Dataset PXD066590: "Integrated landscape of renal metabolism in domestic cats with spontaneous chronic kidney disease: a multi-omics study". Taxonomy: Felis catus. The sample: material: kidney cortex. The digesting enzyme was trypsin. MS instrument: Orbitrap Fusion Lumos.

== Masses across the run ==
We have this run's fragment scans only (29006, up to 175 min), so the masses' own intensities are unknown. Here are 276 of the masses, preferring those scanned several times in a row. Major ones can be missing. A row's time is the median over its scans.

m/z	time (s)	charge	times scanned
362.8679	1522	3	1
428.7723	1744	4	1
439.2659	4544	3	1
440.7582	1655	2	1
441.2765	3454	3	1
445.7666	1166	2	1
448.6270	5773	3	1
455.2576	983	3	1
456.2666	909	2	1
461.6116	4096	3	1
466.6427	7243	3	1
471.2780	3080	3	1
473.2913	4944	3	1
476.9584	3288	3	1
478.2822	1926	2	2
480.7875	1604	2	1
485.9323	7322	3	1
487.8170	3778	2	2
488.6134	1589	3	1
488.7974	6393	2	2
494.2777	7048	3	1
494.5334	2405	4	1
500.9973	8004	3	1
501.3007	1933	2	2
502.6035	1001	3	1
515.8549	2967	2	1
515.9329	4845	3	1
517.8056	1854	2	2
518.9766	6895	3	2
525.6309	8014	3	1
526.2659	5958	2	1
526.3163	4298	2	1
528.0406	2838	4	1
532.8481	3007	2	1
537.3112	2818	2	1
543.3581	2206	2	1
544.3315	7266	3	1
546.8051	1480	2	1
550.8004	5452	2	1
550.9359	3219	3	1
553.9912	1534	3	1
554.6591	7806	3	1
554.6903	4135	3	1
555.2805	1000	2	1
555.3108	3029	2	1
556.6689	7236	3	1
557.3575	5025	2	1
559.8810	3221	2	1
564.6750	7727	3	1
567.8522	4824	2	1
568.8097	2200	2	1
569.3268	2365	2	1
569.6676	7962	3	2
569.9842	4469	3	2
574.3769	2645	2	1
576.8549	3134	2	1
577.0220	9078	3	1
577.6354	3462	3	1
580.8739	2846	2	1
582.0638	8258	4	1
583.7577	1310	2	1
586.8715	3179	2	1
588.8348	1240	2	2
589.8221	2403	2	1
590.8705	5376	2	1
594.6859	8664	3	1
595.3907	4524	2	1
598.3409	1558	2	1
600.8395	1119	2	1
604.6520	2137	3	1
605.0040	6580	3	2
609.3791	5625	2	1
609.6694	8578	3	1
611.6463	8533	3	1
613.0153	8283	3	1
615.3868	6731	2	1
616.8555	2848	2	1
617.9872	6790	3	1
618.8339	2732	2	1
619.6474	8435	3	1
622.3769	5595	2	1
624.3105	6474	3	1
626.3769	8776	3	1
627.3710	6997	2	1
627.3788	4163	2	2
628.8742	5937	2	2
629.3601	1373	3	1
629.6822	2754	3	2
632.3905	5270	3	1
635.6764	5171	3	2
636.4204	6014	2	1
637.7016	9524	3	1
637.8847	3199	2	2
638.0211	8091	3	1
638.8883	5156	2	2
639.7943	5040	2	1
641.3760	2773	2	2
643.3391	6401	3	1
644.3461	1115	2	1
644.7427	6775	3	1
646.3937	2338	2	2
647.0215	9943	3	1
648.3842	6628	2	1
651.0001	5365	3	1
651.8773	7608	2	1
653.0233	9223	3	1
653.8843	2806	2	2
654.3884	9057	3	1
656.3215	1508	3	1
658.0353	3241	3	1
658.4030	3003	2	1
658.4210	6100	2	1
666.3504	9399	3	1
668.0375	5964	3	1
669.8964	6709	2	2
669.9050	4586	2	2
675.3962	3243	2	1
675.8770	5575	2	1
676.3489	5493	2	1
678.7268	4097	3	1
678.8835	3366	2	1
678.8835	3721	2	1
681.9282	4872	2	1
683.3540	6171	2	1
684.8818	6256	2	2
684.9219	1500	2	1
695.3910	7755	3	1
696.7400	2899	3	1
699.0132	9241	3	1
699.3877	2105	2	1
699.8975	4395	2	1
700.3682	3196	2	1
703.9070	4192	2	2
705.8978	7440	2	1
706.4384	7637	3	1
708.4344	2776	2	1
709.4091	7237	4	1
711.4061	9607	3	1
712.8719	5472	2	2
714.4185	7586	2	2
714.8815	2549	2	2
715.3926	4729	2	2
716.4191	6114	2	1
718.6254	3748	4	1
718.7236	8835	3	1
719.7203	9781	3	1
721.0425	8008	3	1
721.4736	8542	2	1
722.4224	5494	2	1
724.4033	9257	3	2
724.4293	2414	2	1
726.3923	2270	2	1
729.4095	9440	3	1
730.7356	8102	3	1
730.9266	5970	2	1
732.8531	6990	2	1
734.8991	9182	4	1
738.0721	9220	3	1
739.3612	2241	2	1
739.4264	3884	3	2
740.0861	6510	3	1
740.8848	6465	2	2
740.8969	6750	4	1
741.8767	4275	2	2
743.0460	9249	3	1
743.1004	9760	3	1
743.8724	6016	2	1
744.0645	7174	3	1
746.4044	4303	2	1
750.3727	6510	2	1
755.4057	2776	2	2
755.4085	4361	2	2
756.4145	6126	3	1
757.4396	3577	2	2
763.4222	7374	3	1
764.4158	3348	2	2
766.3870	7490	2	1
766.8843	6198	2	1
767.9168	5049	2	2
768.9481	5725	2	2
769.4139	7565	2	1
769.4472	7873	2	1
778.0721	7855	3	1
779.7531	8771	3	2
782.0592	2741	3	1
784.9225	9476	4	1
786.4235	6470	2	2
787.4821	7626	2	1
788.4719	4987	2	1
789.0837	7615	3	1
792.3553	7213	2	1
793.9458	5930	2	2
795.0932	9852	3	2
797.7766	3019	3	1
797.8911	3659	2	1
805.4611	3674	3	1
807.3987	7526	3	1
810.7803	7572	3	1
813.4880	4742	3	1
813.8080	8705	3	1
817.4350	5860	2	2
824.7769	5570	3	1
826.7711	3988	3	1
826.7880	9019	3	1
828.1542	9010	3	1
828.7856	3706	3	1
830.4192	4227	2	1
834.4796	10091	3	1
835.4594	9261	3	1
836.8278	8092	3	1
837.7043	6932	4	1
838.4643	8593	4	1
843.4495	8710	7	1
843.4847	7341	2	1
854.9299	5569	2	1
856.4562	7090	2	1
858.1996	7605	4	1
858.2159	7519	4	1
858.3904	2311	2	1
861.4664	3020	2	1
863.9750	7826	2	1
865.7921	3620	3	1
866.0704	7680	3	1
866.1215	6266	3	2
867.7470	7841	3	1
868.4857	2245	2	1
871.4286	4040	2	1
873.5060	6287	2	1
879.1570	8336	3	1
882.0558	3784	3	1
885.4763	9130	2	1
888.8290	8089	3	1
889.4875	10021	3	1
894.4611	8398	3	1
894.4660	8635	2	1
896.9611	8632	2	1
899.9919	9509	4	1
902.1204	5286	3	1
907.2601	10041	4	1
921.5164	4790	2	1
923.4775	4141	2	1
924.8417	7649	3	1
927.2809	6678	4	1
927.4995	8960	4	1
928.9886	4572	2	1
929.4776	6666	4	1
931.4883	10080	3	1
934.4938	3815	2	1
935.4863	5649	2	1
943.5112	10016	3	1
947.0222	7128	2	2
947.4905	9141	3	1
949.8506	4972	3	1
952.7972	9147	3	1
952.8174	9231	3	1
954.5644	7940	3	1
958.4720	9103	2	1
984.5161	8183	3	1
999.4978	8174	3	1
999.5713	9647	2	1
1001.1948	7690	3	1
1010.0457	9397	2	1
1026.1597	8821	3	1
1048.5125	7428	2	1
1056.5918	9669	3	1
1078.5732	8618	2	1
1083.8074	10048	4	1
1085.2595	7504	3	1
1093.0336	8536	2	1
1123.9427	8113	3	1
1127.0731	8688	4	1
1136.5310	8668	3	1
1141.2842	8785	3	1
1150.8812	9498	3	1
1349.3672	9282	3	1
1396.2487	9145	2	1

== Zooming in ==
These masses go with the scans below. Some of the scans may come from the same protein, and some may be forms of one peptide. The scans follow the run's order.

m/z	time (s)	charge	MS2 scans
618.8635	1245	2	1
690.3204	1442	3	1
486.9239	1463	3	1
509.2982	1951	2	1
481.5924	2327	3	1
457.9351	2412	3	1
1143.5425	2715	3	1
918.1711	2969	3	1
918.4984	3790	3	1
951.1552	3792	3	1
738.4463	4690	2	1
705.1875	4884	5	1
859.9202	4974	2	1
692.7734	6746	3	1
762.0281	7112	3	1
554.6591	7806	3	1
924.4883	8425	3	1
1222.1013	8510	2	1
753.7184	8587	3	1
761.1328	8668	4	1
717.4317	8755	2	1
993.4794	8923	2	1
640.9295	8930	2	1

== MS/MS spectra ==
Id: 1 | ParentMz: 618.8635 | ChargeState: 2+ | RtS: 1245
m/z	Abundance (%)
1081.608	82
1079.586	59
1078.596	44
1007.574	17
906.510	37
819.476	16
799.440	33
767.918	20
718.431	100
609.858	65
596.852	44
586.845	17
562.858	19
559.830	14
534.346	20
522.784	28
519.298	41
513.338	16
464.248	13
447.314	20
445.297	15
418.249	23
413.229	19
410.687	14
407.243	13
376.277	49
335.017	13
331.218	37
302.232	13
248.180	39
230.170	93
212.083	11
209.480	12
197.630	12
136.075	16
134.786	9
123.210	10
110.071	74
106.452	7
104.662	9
Labelled peaks: 718.431 -> y5; 230.170 -> tag ion; 609.858 -> prec-H2O 2+; 376.277 -> y1; 519.298 -> b3; 331.218 -> b1; 906.510 -> y7; 418.249 -> b2; 534.346 -> y3; 447.314 -> y2; 819.476 -> y6
First choice: [TMT6plex]-TSTPSSAK[TMT6plex] - near certain
From: Microtubule-associated protein (MAPT, A0ABI7XG37)

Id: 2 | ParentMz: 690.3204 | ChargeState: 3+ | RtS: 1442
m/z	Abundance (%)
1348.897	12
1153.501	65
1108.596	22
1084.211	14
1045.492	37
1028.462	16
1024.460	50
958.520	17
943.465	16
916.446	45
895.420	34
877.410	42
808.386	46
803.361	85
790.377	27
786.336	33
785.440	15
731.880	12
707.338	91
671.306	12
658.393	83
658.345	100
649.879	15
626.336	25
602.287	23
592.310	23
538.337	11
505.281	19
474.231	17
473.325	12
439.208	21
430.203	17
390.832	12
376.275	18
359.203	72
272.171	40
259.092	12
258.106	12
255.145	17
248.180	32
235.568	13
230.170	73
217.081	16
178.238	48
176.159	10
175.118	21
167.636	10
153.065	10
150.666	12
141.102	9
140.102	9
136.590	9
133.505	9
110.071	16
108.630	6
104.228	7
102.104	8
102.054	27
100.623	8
Labelled peaks: 707.338 -> b5; 803.361 -> y7; 230.170 -> tag ion; 359.203 -> y3; 1153.501 -> b9; 1024.460 -> b8; 808.386 -> b6; 916.446 -> y8; 877.410 -> b7-H2O; 272.171 -> y2; 1045.492 -> y9; 895.420 -> b7; 786.336 -> y7-NH3; 790.377 -> b6-H2O; 102.054 -> imm. E; 592.310 -> b4; 602.287 -> y5; 175.118 -> y1; 505.281 -> b3; 255.145 -> y2-NH3; 474.231 -> y4; 1028.462 -> y9-NH3; 217.081 -> internal DT; 671.306 -> y6-H2O; 259.092 -> internal EE; 136.590 -> y2 2+
First choice: [TMT6plex]-STSSDTSEELNSQDSPR - near certain
From: Na(+)/H(+) exchange regulatory cofactor NHE-RF (SLC9A3R1, A0ABI8AF27)

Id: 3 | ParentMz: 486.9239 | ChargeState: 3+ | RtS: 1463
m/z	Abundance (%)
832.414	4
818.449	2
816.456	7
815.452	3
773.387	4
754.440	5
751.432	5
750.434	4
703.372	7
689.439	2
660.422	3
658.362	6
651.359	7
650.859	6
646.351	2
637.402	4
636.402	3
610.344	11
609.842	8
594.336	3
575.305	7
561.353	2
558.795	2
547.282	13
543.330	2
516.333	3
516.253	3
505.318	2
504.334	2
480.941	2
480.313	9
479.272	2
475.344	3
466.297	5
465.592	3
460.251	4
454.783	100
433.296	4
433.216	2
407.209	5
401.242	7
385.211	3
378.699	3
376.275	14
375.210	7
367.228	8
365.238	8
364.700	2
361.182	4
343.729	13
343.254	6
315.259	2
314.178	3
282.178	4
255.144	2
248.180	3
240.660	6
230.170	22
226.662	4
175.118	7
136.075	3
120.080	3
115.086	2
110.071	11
Labelled peaks: 230.170 -> tag ion; 547.282 -> y5; 110.071 -> imm. H; 480.313 -> b2; 703.372 -> y7; 175.118 -> y1; 343.254 -> b1; 240.660 -> b2 2+; 407.209 -> b5 2+; 832.414 -> y8; 460.251 -> y4; 361.182 -> y3; 314.178 -> b3 2+; 465.592 -> prec-CH4SO 3+; 378.699 -> b4 2+; 646.351 -> y6; 315.259 -> a1
First choice: [TMT6plex]-LHM[Oxidation]EGVSVGER - near certain
From: Tetratricopeptide repeat protein 38 (TTC38, A0ABI8A2M0)

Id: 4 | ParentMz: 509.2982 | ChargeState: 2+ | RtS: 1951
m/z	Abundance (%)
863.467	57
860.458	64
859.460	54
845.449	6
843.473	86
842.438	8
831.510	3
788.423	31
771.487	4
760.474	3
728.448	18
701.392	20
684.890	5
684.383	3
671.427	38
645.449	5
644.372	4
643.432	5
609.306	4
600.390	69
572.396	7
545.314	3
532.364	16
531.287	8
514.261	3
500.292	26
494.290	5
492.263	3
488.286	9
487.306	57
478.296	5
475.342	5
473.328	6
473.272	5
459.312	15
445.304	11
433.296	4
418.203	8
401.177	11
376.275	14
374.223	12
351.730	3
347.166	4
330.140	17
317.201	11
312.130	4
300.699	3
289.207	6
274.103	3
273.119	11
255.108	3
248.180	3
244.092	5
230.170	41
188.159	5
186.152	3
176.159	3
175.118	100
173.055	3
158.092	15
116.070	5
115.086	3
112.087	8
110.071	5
Labelled peaks: 175.118 -> y1; 843.473 -> b7; 600.390 -> b4; 487.306 -> b3; 230.170 -> tag ion; 671.427 -> b5; 500.292 -> prec-H2O 2+; 701.392 -> y7; 728.448 -> b6; 330.140 -> y3-NH3; 158.092 -> y1-NH3; 459.312 -> a3; 374.223 -> b2; 401.177 -> y4-NH3; 273.119 -> y2-NH3; 317.201 -> b1; 418.203 -> y4; 112.087 -> imm. R-NH3; 531.287 -> y5; 572.396 -> a4; 289.207 -> a1; 244.092 -> internal AGD; 643.432 -> a5; 347.166 -> y3; 644.372 -> y6; 514.261 -> y5-NH3; 173.055 -> internal GD
First choice: [TMT6plex]-SGLLAGDR - near certain
From: Na(+)/H(+) exchange regulatory cofactor NHE-RF (SLC9A3R1, A0ABI8AF27)

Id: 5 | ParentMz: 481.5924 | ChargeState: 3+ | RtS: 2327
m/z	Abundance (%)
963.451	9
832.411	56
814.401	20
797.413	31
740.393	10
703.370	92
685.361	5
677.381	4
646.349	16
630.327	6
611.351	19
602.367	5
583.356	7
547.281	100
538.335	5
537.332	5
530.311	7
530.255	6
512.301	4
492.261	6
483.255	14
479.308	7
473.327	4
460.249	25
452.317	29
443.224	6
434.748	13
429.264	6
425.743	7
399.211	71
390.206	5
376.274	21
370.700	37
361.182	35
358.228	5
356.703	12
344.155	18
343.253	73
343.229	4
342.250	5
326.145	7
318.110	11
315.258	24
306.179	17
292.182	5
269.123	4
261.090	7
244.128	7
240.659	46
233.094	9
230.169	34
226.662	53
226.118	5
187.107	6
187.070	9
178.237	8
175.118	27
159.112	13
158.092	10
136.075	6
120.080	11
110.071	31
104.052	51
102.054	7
Against scan 3, the neutral mass is about 15.99 Da lighter. Shared peaks include that scan's b2 2+, y1, y3, y4, y5, y6, y7 and y8. Shifted by that mass, divided by the ion's charge: scan 3's b3 2+ to 306.179, b4 2+ to 370.700, b5 2+ to 399.211.
Labelled peaks: 547.281 -> y5; 703.370 -> y7; 343.253 -> b1; 399.211 -> b5 2+; 832.411 -> y8; 104.052 -> imm. M; 240.659 -> b2 2+; 370.700 -> b4 2+; 361.182 -> y3; 230.169 -> tag ion; 110.071 -> imm. H; 797.413 -> b5; 452.317 -> a2; 175.118 -> y1; 460.249 -> y4; 315.258 -> a1; 814.401 -> y8-H2O; 611.351 -> b3; 344.155 -> y3-NH3; 306.179 -> b3 2+; 646.349 -> y6; 483.255 -> b7-H2O 2+; 159.112 -> internal VS-CO; 318.110 -> internal MEG; 158.092 -> y1-NH3; 740.393 -> b4; 963.451 -> y9; 233.094 -> internal ME-CO; 187.070 -> internal EG; 102.054 -> imm. E; 261.090 -> internal ME; 244.128 -> internal GVS; 583.356 -> a3; 443.224 -> y4-NH3; 530.255 -> y5-NH3; 187.107 -> internal VS; 492.261 -> b7 2+; 390.206 -> b5-H2O 2+; 226.118 -> internal GVS-H2O; 685.361 -> y7-H2O
First choice: [TMT6plex]-LHMEGVSVGER - near certain
From: Tetratricopeptide repeat protein 38 (TTC38, A0ABI8A2M0)

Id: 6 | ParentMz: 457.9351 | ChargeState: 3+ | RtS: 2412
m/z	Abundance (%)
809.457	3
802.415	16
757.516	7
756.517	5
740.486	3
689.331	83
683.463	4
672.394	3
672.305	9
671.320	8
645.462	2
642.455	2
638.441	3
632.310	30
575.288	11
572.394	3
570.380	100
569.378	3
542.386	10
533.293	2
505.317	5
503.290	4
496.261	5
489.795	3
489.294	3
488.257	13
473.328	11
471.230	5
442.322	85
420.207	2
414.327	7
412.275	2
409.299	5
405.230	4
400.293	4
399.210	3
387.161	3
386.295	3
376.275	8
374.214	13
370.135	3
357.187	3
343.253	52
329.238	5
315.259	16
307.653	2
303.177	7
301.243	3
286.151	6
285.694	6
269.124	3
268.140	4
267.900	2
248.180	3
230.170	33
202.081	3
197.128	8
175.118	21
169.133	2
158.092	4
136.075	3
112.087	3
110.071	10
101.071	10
Labelled peaks: 570.380 -> b3; 442.322 -> b2; 689.331 -> y7; 343.253 -> b1; 230.170 -> tag ion; 632.310 -> y6; 175.118 -> y1; 802.415 -> y8; 315.259 -> a1; 488.257 -> y4; 374.214 -> y3; 575.288 -> y5; 542.386 -> a3; 101.071 -> imm. Q; 672.305 -> y7-NH3; 671.320 -> y7-H2O; 414.327 -> a2; 303.177 -> y2; 286.151 -> y2-NH3; 471.230 -> y4-NH3; 158.092 -> y1-NH3; 683.463 -> b4; 357.187 -> y3-NH3; 740.486 -> b5; 202.081 -> internal SN; 112.087 -> imm. R-NH3; 307.653 -> y6-H2O 2+
First choice: [TMT6plex]-IVQIGGSNAQR - near certain
From: Tetratricopeptide repeat protein 38 (TTC38, A0ABI8A2M0)

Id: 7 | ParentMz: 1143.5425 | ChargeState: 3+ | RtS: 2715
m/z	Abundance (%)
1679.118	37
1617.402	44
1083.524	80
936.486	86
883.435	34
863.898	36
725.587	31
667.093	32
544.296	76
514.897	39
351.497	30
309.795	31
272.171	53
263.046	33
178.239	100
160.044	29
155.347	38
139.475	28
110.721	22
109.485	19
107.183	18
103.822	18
Labelled peaks: 936.486 -> y9; 1083.524 -> b9; 544.296 -> b3; 272.171 -> y2
First choice: [TMT6plex]-AQDGPGQAEPPAATEAQGAGSENEPQAAAPEPR - toss-up
From: Na(+)/H(+) exchange regulatory cofactor NHE-RF (SLC9A3R1, A0ABI8AF27), if the peptide is right

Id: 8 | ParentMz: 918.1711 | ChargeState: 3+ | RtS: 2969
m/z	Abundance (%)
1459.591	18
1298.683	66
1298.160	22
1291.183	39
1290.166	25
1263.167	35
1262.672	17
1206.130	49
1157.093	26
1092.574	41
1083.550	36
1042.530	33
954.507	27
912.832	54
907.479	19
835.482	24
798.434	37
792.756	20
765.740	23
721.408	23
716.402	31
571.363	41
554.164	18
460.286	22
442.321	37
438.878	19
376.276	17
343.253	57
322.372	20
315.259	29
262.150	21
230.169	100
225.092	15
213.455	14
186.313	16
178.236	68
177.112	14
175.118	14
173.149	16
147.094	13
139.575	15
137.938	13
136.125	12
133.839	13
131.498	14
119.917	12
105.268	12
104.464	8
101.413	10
Labelled peaks: 230.169 -> tag ion; 343.253 -> b1; 571.363 -> b3; 442.321 -> b2; 1083.550 -> y9; 716.402 -> y6; 315.259 -> a1; 954.507 -> y8; 835.482 -> b11 2+; 460.286 -> y4; 262.150 -> y2; 175.118 -> y1
First choice: [TMT6plex]-LVEVNGENVEK[TMT6plex]ETHQQVVSR - very likely
From: Na(+)/H(+) exchange regulatory cofactor NHE-RF (SLC9A3R1, A0ABI8AF27)

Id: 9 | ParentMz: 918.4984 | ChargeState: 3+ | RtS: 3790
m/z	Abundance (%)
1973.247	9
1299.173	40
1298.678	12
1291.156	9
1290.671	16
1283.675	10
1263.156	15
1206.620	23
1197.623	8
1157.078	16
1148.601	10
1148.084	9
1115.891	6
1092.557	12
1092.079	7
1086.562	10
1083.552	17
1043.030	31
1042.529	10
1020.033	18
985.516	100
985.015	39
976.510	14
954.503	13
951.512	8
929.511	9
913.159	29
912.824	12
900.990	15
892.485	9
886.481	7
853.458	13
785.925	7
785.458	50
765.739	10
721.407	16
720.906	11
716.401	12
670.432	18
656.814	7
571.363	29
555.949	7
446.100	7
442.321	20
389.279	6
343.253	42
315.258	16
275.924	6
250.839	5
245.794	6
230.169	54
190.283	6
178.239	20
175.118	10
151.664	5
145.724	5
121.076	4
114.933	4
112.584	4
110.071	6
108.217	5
Against scan 8, the neutral mass is about 0.98 Da heavier. The peaks in common include scan 8's b1, b2, b3, y1, y6, y8 and y9.
Labelled peaks: 230.169 -> tag ion; 785.458 -> b5; 343.253 -> b1; 985.015 -> y15 2+; 571.363 -> b3; 913.159 -> prec-NH3 3+ isotope; 442.321 -> b2; 670.432 -> b4; 1083.552 -> y9; 315.258 -> a1; 721.407 -> y10 2+ isotope; 976.510 -> y15-NH3 2+; 954.503 -> y8; 853.458 -> y7; 716.401 -> y6; 912.824 -> prec-NH3 3+; 720.906 -> y10 2+; 1042.529 -> y16 2+; 175.118 -> y1; 110.071 -> imm. H
First choice: [TMT6plex]-LVEVN[Deamidated]GENVEK[TMT6plex]ETHQQVVSR - near certain
From: Na(+)/H(+) exchange regulatory cofactor NHE-RF (SLC9A3R1, A0ABI8AF27)

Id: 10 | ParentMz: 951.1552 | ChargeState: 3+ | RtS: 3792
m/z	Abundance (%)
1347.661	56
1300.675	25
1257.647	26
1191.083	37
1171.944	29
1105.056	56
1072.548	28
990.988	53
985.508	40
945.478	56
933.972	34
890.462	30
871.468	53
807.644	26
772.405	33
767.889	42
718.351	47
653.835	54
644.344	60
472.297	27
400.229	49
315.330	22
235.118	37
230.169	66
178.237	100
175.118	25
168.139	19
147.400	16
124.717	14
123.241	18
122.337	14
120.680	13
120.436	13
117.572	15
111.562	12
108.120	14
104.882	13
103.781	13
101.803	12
Labelled peaks: 230.169 -> tag ion; 644.344 -> b4; 945.478 -> prec-NH3 3+; 653.835 -> b10 2+; 990.988 -> y16 2+; 871.468 -> b6; 400.229 -> y3; 718.351 -> b11 2+; 767.889 -> b12 2+; 985.508 -> b7; 235.118 -> internal PH; 933.972 -> y15 2+; 772.405 -> b5; 890.462 -> y14 2+; 1072.548 -> b8; 472.297 -> b2; 175.118 -> y1; 1300.675 -> y10-NH3
First choice: [TMT6plex]-LEGDQVNSPHEVLVEYQERPQR - near certain
From: Uridine phosphorylase 1 (UPP1, A0ABI7XSI2)

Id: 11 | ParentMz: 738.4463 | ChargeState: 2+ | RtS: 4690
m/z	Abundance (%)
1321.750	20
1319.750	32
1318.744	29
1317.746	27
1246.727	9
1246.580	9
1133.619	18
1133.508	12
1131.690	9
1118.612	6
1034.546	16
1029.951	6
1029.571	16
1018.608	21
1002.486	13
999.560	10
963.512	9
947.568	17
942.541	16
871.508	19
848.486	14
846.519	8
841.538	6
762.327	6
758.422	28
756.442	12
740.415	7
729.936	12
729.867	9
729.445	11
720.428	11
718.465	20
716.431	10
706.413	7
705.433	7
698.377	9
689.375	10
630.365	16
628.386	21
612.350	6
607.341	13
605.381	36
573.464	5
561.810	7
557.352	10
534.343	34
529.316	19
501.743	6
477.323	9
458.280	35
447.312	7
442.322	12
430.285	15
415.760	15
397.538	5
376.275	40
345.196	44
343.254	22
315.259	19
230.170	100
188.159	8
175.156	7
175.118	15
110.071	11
Labelled peaks: 230.170 -> tag ion; 345.196 -> b1; 376.275 -> y1; 605.381 -> y4; 458.280 -> b2; 534.343 -> y3; 758.422 -> b5; 1018.608 -> y8; 718.465 -> y5; 871.508 -> b6; 529.316 -> b3; 947.568 -> y7; 630.365 -> b4; 942.541 -> b7; 430.285 -> a2; 729.936 -> prec-NH3 2+; 729.445 -> prec-H2O 2+; 999.560 -> b8; 477.323 -> y2; 1131.690 -> y9; 846.519 -> y6; 740.415 -> b5-H2O; 612.350 -> b4-H2O
First choice: [TMT6plex]-DIATQLAGTK[TMT6plex] - near certain
From: Glutathione synthetase (GSS, A0ABI8A8G0)

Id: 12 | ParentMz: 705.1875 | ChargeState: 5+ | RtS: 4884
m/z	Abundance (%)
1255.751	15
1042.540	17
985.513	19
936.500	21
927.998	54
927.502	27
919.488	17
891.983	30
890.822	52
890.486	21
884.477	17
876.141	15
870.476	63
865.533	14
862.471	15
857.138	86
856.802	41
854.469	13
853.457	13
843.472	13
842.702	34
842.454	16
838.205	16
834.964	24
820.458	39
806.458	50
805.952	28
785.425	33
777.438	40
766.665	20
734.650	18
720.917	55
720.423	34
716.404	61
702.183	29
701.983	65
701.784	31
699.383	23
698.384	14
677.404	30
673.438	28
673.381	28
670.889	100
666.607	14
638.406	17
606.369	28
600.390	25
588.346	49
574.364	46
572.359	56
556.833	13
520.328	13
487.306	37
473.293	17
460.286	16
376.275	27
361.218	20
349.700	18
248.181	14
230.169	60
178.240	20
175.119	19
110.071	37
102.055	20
Relative to scan 8, this peptide measures about 769.41 Da heavier. Shared peaks include scan 8's y1, y4 and y6.
Labelled peaks: 670.889 -> b11 2+; 857.138 -> b20 3+ isotope; 701.983 -> prec-NH3 5+ isotope; 870.476 -> b15 2+; 716.404 -> y6; 230.169 -> tag ion; 927.998 -> b16 2+ isotope; 890.822 -> b21 3+ isotope; 806.458 -> b14 2+ isotope; 588.346 -> y5; 856.802 -> b20 3+; 777.438 -> b13 2+; 110.071 -> imm. H; 487.306 -> b3; 720.423 -> b12 2+; 785.425 -> y11 2+; 701.784 -> prec-NH3 5+; 891.983 -> y13 2+; 702.183 -> prec-NH3 5+ 2nd isotope; 805.952 -> b14 2+; 606.369 -> b10 2+; 927.502 -> b16 2+; 600.390 -> b4; 834.964 -> y12 2+; 699.383 -> y6-NH3; 936.500 -> y8-H2O; 890.486 -> b21 3+; 361.218 -> y3; 102.055 -> imm. E; 175.119 -> y1; 349.700 -> y6-H2O 2+; 460.286 -> y4; 556.833 -> b9 2+; 843.472 -> b7; 853.457 -> y7
First choice: [TMT6plex]-SGLLAGDRLVEVNGENVEK[TMT6plex]ETHQQVVSR - near certain
From: Na(+)/H(+) exchange regulatory cofactor NHE-RF (SLC9A3R1, A0ABI8AF27)

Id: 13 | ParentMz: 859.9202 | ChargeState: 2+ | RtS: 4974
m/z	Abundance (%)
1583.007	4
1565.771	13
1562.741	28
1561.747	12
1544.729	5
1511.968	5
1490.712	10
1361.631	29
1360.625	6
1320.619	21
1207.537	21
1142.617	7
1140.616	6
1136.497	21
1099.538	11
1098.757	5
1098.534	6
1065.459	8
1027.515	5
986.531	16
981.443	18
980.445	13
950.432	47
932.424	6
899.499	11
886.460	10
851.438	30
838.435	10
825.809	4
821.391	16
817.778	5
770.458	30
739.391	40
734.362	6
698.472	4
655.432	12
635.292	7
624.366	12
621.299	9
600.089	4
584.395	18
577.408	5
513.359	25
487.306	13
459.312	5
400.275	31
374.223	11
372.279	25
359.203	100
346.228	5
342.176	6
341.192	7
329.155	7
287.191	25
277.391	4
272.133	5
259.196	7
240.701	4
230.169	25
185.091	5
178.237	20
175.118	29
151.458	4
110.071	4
Labelled peaks: 359.203 -> y3; 739.391 -> b5; 175.118 -> y1; 230.169 -> tag ion; 287.191 -> b1; 487.306 -> b3; 980.445 -> y8; 624.366 -> b4; 374.223 -> b2; 886.460 -> b6; 621.299 -> y5; 259.196 -> a1; 341.192 -> y3-H2O; 342.176 -> y3-NH3; 1360.625 -> b10; 1098.534 -> b8; 346.228 -> a2; 459.312 -> a3; 1544.729 -> b12; 110.071 -> imm. H
First choice: [TMT6plex]-GSIHDFPDFDPSR - near certain
From: Annexin (ANXA6, A0ABI7Y8N5)

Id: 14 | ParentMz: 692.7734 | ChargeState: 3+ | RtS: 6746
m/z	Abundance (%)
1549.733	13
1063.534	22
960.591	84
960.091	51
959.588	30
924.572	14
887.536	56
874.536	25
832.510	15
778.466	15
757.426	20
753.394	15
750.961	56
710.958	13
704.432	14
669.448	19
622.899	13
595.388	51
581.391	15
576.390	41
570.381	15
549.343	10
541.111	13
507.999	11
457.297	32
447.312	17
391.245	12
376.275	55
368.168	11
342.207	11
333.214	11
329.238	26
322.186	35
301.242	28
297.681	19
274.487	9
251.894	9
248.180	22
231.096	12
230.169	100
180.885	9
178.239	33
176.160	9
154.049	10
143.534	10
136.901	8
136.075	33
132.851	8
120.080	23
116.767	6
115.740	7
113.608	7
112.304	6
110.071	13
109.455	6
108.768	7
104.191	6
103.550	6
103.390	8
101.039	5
Labelled peaks: 230.169 -> tag ion; 750.961 -> b9 2+; 887.536 -> y6; 376.275 -> y1; 595.388 -> b6 2+; 576.390 -> y3; 136.075 -> imm. Y; 457.297 -> b2; 301.242 -> a1; 329.238 -> b1; 874.536 -> y11 2+; 669.448 -> b4; 832.510 -> b5; 570.381 -> b3; 704.432 -> y8 2+; 622.899 -> y7 2+
First choice: [TMT6plex]-VQIVYK[TMT6plex]PVDLSK[TMT6plex] - near certain
From: Microtubule-associated protein (MAPT, A0ABI7XG37)

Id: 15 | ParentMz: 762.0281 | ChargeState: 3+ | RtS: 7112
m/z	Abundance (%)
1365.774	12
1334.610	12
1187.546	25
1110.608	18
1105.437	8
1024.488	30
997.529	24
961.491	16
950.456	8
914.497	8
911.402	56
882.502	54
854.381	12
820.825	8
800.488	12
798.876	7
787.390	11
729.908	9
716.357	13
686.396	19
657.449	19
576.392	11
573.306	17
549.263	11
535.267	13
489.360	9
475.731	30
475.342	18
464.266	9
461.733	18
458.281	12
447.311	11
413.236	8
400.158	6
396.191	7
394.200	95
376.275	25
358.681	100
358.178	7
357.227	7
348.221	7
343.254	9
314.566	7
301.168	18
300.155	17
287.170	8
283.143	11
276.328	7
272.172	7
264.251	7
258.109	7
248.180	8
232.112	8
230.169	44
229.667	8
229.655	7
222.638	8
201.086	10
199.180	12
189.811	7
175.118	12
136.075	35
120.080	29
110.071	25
Labelled peaks: 358.681 -> b4 2+; 394.200 -> b5 2+; 911.402 -> y7; 230.169 -> tag ion; 136.075 -> imm. Y; 1024.488 -> y8; 475.731 -> b6 2+; 120.080 -> imm. F; 1187.546 -> y9; 110.071 -> imm. H; 301.168 -> b3 2+; 716.357 -> b4; 854.381 -> y6; 175.118 -> y1; 1334.610 -> y10; 549.263 -> b7 2+; 787.390 -> b5; 464.266 -> b2; 950.456 -> b6; 258.109 -> internal QE
First choice: [TMT6plex]-FSHDAYFYLGYQEQMR - near certain
From: Tetratricopeptide repeat protein 38 (TTC38, A0ABI8A2M0)

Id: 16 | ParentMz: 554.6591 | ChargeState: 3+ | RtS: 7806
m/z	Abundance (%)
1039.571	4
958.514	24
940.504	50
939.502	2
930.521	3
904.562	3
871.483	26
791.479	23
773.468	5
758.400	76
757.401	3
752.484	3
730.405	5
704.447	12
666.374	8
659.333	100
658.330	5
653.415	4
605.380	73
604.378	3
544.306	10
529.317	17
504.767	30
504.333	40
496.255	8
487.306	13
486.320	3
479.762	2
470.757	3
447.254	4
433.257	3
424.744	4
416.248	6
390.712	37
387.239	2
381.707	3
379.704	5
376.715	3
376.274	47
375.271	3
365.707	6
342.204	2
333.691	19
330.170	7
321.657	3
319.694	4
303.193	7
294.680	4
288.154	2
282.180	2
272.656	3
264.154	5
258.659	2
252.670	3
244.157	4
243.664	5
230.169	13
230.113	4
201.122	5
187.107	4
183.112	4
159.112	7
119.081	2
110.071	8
Labelled peaks: 659.333 -> b3; 758.400 -> b4; 605.380 -> y3; 940.504 -> b6-H2O; 376.274 -> y1; 504.333 -> y2; 871.483 -> b5; 958.514 -> b6; 791.479 -> y5; 487.306 -> y2-NH3; 230.169 -> tag ion; 704.447 -> y4; 544.306 -> b2; 303.193 -> y3 2+; 159.112 -> internal SV-CO; 416.248 -> b1; 730.405 -> a4; 201.122 -> internal LS; 773.468 -> y5-H2O; 187.107 -> internal SV; 244.157 -> y2-NH3 2+; 1039.571 -> b7-H2O; 230.113 -> internal TQ; 183.112 -> internal LS-H2O; 294.680 -> y3-NH3 2+; 252.670 -> y2 2+; 904.562 -> y6; 486.320 -> y2-H2O; 930.521 -> a6; 288.154 -> internal SVT; 387.239 -> y5-H2O 2+
First choice: [TMT6plex]-WQDVLSVTQK[TMT6plex] - near certain
From: Tetratricopeptide repeat protein 38 (TTC38, A0ABI8A2M0)

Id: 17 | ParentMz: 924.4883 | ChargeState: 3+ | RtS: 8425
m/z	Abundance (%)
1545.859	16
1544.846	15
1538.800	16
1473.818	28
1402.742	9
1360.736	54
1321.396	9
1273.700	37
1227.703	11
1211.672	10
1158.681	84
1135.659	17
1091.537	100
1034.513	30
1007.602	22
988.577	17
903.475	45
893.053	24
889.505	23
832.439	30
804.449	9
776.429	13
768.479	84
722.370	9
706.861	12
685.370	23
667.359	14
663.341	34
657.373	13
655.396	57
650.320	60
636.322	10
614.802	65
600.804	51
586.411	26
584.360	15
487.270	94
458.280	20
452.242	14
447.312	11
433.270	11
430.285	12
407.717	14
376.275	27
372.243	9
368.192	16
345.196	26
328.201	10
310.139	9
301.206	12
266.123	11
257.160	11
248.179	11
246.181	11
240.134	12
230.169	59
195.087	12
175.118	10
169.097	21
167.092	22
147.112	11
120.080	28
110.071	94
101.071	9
Labelled peaks: 1091.537 -> b9; 487.270 -> b3; 110.071 -> imm. H; 1158.681 -> y12; 614.802 -> b10 2+; 650.320 -> b11 2+; 230.169 -> tag ion; 903.475 -> b7; 663.341 -> y7; 832.439 -> b6; 1034.513 -> b8; 120.080 -> imm. F; 685.370 -> b5; 889.505 -> y9; 167.092 -> internal GH-CO; 988.577 -> y10; 667.359 -> b5-H2O; 657.373 -> a5; 776.429 -> y8; 195.087 -> internal GH; 301.206 -> b1; 706.861 -> b12 2+; 257.160 -> y2-NH3; 266.123 -> internal GHA; 175.118 -> y1; 372.243 -> b2; 804.449 -> a6
First choice: [TMT6plex]-AADPTFAMGHAISNGLVLIGTGSSVR - very likely
From: Tetratricopeptide repeat protein 38 (TTC38, A0ABI8A2M0)

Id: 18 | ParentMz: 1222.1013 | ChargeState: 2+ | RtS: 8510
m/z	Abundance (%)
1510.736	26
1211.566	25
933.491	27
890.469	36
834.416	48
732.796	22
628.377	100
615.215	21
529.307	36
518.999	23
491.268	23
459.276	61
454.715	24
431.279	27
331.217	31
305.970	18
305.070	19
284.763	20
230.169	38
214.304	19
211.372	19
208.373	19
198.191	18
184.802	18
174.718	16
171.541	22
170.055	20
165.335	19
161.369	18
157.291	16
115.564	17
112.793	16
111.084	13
Labelled peaks: 628.377 -> y6; 459.276 -> b2; 834.416 -> b5; 230.169 -> tag ion; 529.307 -> y5; 890.469 -> y8; 331.217 -> b1; 431.279 -> a2; 933.491 -> b6; 1211.566 -> b8
First choice: [TMT6plex]-TQPYDVYDQVDFDVPIGSR - very likely
From: NADH dehydrogenase [ubiquinone] iron-sulfur protein 2, mitochondrial (NDUFS2, A0ABI7XZL4)

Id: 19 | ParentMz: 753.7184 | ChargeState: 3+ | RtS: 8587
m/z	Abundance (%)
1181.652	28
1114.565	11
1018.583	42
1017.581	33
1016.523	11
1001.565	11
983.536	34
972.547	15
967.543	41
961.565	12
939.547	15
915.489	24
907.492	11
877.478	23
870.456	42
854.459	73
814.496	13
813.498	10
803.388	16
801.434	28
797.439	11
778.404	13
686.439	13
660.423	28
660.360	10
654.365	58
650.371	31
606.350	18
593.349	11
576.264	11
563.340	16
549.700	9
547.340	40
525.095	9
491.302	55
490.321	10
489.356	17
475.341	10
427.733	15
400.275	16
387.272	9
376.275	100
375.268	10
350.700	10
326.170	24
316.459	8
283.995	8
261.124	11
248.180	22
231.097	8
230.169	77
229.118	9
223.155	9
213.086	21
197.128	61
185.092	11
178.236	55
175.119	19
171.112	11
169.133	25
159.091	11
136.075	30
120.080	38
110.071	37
Labelled peaks: 376.275 -> y1; 230.169 -> tag ion; 854.459 -> b6; 654.365 -> y3; 491.302 -> y2; 967.543 -> b7; 120.080 -> imm. F; 650.371 -> b4; 136.075 -> imm. Y; 801.434 -> y4; 400.275 -> b2; 563.340 -> b3; 939.547 -> a7; 1016.523 -> y6; 797.439 -> b5
First choice: [TMT6plex]-GIYSFGLM[Oxidation]ETNFYDK[TMT6plex] - near certain
From: Tetratricopeptide repeat protein 38 (TTC38, A0ABI8A2M0)

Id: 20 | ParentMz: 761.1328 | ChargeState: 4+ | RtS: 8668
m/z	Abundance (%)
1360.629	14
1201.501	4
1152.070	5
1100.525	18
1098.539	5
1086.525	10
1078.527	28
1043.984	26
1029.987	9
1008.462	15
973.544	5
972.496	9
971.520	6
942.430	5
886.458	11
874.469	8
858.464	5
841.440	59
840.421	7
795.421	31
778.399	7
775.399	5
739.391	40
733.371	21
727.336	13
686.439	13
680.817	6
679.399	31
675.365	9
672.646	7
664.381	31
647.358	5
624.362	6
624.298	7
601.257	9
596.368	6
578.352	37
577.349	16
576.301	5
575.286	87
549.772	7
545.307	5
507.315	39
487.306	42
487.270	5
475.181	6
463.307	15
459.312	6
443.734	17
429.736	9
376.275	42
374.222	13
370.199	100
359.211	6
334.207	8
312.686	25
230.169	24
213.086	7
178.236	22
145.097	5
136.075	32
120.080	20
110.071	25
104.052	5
Against scan 13, this peptide measures about 1322.68 Da heavier. The peaks in common include that scan's b2, b3, b4, b5, b6, b8 and b10.
Labelled peaks: 370.199 -> b5 2+; 841.440 -> y13 2+; 487.306 -> b3; 376.275 -> y1; 739.391 -> b5; 507.315 -> y2; 578.352 -> y3; 136.075 -> imm. Y; 679.399 -> y4; 1078.527 -> y17 2+; 1043.984 -> b17 2+; 312.686 -> b4 2+; 110.071 -> imm. H; 230.169 -> tag ion; 120.080 -> imm. F; 1100.525 -> b18 2+; 443.734 -> b6 2+; 1008.462 -> b16 2+; 1360.629 -> b10; 374.222 -> b2; 886.458 -> b6; 972.496 -> y15 2+; 549.772 -> b8 2+; 672.646 -> b16 3+; 213.086 -> internal PD; 459.312 -> a3; 624.362 -> b4; 475.181 -> internal DFPD; 680.817 -> b10 2+; 596.368 -> a4; 1098.539 -> b8; 1152.070 -> y18 2+; 104.052 -> imm. M; 858.464 -> a6
First choice: [TMT6plex]-GSIHDFPDFDPSRDAEALYTAMK[TMT6plex] - near certain
From: Annexin (ANXA6, A0ABI7Y8N5)

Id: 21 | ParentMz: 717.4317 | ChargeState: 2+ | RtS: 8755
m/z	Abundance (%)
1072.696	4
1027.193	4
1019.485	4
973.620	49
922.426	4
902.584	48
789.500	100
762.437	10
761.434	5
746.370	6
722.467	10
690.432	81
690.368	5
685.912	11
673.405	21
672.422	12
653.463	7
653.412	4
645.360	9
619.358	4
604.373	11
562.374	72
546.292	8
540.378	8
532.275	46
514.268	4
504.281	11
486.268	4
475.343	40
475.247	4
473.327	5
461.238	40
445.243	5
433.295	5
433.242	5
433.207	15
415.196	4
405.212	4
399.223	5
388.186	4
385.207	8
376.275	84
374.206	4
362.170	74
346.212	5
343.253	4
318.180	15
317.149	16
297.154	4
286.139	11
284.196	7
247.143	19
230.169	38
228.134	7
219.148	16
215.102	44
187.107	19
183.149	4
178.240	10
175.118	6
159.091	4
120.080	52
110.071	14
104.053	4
Labelled peaks: 789.500 -> y5; 376.275 -> y1; 690.432 -> y4; 362.170 -> b3; 562.374 -> y3; 120.080 -> imm. F; 973.620 -> y7; 902.584 -> y6; 532.275 -> b5; 215.102 -> b2; 475.343 -> y2; 461.238 -> b4; 230.169 -> tag ion; 673.405 -> y4-NH3; 247.143 -> internal VF; 187.107 -> a2; 219.148 -> internal VF-CO; 318.180 -> internal FVA; 672.422 -> y4-H2O; 504.281 -> a5; 645.360 -> b6; 284.196 -> internal VAI; 228.134 -> internal VQ; 346.212 -> internal VFV; 433.242 -> a4; 514.268 -> b5-H2O; 1072.696 -> y8
First choice: DVFVAIVQSVK[TMT6plex] - near certain
From: Annexin (ANXA6, A0ABI7Y8N5)

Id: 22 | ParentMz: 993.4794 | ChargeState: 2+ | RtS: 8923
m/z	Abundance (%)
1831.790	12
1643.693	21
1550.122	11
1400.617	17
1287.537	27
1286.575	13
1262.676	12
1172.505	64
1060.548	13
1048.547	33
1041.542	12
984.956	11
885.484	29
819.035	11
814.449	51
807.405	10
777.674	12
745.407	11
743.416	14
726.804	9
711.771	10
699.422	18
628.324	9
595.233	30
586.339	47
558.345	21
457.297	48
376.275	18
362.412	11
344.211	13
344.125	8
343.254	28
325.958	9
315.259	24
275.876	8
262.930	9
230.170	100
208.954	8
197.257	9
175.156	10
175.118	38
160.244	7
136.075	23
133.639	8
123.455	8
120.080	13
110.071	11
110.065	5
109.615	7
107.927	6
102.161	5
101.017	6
Labelled peaks: 230.170 -> tag ion; 1172.505 -> y9; 814.449 -> b5; 457.297 -> b2; 586.339 -> b3; 175.118 -> y1; 1048.547 -> b7; 595.233 -> y4; 885.484 -> b6; 343.254 -> b1; 1287.537 -> y10; 315.259 -> a1; 136.075 -> imm. Y; 558.345 -> a3; 1643.693 -> y13; 699.422 -> b4; 1400.617 -> y11; 1262.676 -> b9; 984.956 -> prec-NH3 2+
First choice: [TMT6plex]-LNEIDAYLTEC[Carbamidomethyl]MER - near certain
From: Ectonucleoside triphosphate diphosphohydrolase 1 (ENTPD1, A0ABI7WXF9)

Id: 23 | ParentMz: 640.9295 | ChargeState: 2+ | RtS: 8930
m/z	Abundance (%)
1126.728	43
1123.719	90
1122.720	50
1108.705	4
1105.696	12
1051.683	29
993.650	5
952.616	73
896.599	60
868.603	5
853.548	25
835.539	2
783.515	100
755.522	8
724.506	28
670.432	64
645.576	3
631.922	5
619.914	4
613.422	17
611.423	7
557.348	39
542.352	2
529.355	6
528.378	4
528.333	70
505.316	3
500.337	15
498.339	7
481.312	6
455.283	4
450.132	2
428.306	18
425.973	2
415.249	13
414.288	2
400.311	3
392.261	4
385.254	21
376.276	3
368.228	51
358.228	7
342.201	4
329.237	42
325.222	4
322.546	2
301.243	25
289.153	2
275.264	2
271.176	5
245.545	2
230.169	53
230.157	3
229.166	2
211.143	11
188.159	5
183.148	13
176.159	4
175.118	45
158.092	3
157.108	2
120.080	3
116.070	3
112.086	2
Labelled peaks: 783.515 -> b5; 952.616 -> y8; 670.432 -> b4; 896.599 -> b6; 230.169 -> tag ion; 368.228 -> y3-NH3; 175.118 -> y1; 329.237 -> b1; 557.348 -> b3; 724.506 -> y6; 853.548 -> y7; 301.243 -> a1; 385.254 -> y3; 428.306 -> b2; 183.148 -> internal LP-CO; 211.143 -> internal LP; 755.522 -> a5; 611.423 -> y5; 498.339 -> y4; 529.355 -> a3; 481.312 -> y4-NH3; 631.922 -> prec-H2O 2+; 868.603 -> a6; 271.176 -> y2-NH3; 993.650 -> b7; 455.283 -> internal VELL; 342.201 -> internal VEL; 158.092 -> y1-NH3; 400.311 -> a2; 835.539 -> y7-H2O; 112.086 -> imm. R-NH3; 157.108 -> y1-H2O
First choice: [TMT6plex]-VVELLLPIR - near certain
From: Tetratricopeptide repeat protein 38 (TTC38, A0ABI8A2M0)

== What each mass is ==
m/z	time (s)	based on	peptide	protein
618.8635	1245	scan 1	[TMT6plex]-TSTPSSAK[TMT6plex]	MAPT
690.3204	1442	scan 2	[TMT6plex]-STSSDTSEELNSQDSPR	SLC9A3R1
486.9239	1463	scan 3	[TMT6plex]-LHM[Oxidation]EGVSVGER	TTC38
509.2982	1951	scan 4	[TMT6plex]-SGLLAGDR	SLC9A3R1
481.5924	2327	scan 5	[TMT6plex]-LHMEGVSVGER	TTC38
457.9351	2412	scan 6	[TMT6plex]-IVQIGGSNAQR	TTC38
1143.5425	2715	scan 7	[TMT6plex]-AQDGPGQAEPPAATEAQGAGSENEPQAAAPEPR (uncertain)	SLC9A3R1, if the peptide is right
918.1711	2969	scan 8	[TMT6plex]-LVEVNGENVEK[TMT6plex]ETHQQVVSR	SLC9A3R1
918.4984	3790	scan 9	[TMT6plex]-LVEVN[Deamidated]GENVEK[TMT6plex]ETHQQVVSR	SLC9A3R1
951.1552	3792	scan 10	[TMT6plex]-LEGDQVNSPHEVLVEYQERPQR	UPP1
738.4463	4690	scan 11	[TMT6plex]-DIATQLAGTK[TMT6plex]	GSS
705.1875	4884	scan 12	[TMT6plex]-SGLLAGDRLVEVNGENVEK[TMT6plex]ETHQQVVSR	SLC9A3R1
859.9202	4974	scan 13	[TMT6plex]-GSIHDFPDFDPSR	ANXA6
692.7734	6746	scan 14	[TMT6plex]-VQIVYK[TMT6plex]PVDLSK[TMT6plex]	MAPT
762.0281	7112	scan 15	[TMT6plex]-FSHDAYFYLGYQEQMR	TTC38
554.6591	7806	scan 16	[TMT6plex]-WQDVLSVTQK[TMT6plex]	TTC38
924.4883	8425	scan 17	[TMT6plex]-AADPTFAMGHAISNGLVLIGTGSSVR	TTC38
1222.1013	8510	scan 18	[TMT6plex]-TQPYDVYDQVDFDVPIGSR	NDUFS2
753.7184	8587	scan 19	[TMT6plex]-GIYSFGLM[Oxidation]ETNFYDK[TMT6plex]	TTC38
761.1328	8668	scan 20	[TMT6plex]-GSIHDFPDFDPSRDAEALYTAMK[TMT6plex]	ANXA6
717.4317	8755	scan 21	DVFVAIVQSVK[TMT6plex]	ANXA6
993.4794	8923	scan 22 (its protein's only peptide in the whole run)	[TMT6plex]-LNEIDAYLTEC[Carbamidomethyl]MER	ENTPD1 (rests on one peptide)
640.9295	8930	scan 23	[TMT6plex]-VVELLLPIR	TTC38

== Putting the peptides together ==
- Scans 1 and 14: 2 peptides of Microtubule-associated protein (MAPT, A0ABI7XG37). These scans cover residues 470-477 and 700-711 of its 835 residues.
- Scans 2, 4, 8, 9 and 12: 4 peptides of Na(+)/H(+) exchange regulatory cofactor NHE-RF (SLC9A3R1, A0ABI8AF27). These scans cover residues 51-78 and 295-311 of its 366 residues. Scan 7 may belong here too.
- Scans 3, 5, 6, 15, 16, 17, 19 and 23: 7 peptides of Tetratricopeptide repeat protein 38 (TTC38, A0ABI8A2M0). These scans cover residues 59-84, 147-162, 184-198, 262-282, 354-362 and 365-375 of its 429 residues.
- Scans 13, 20 and 21: 3 peptides of Annexin (ANXA6, A0ABI7Y8N5). These scans cover residues 79-101 and 649-659 of its 734 residues.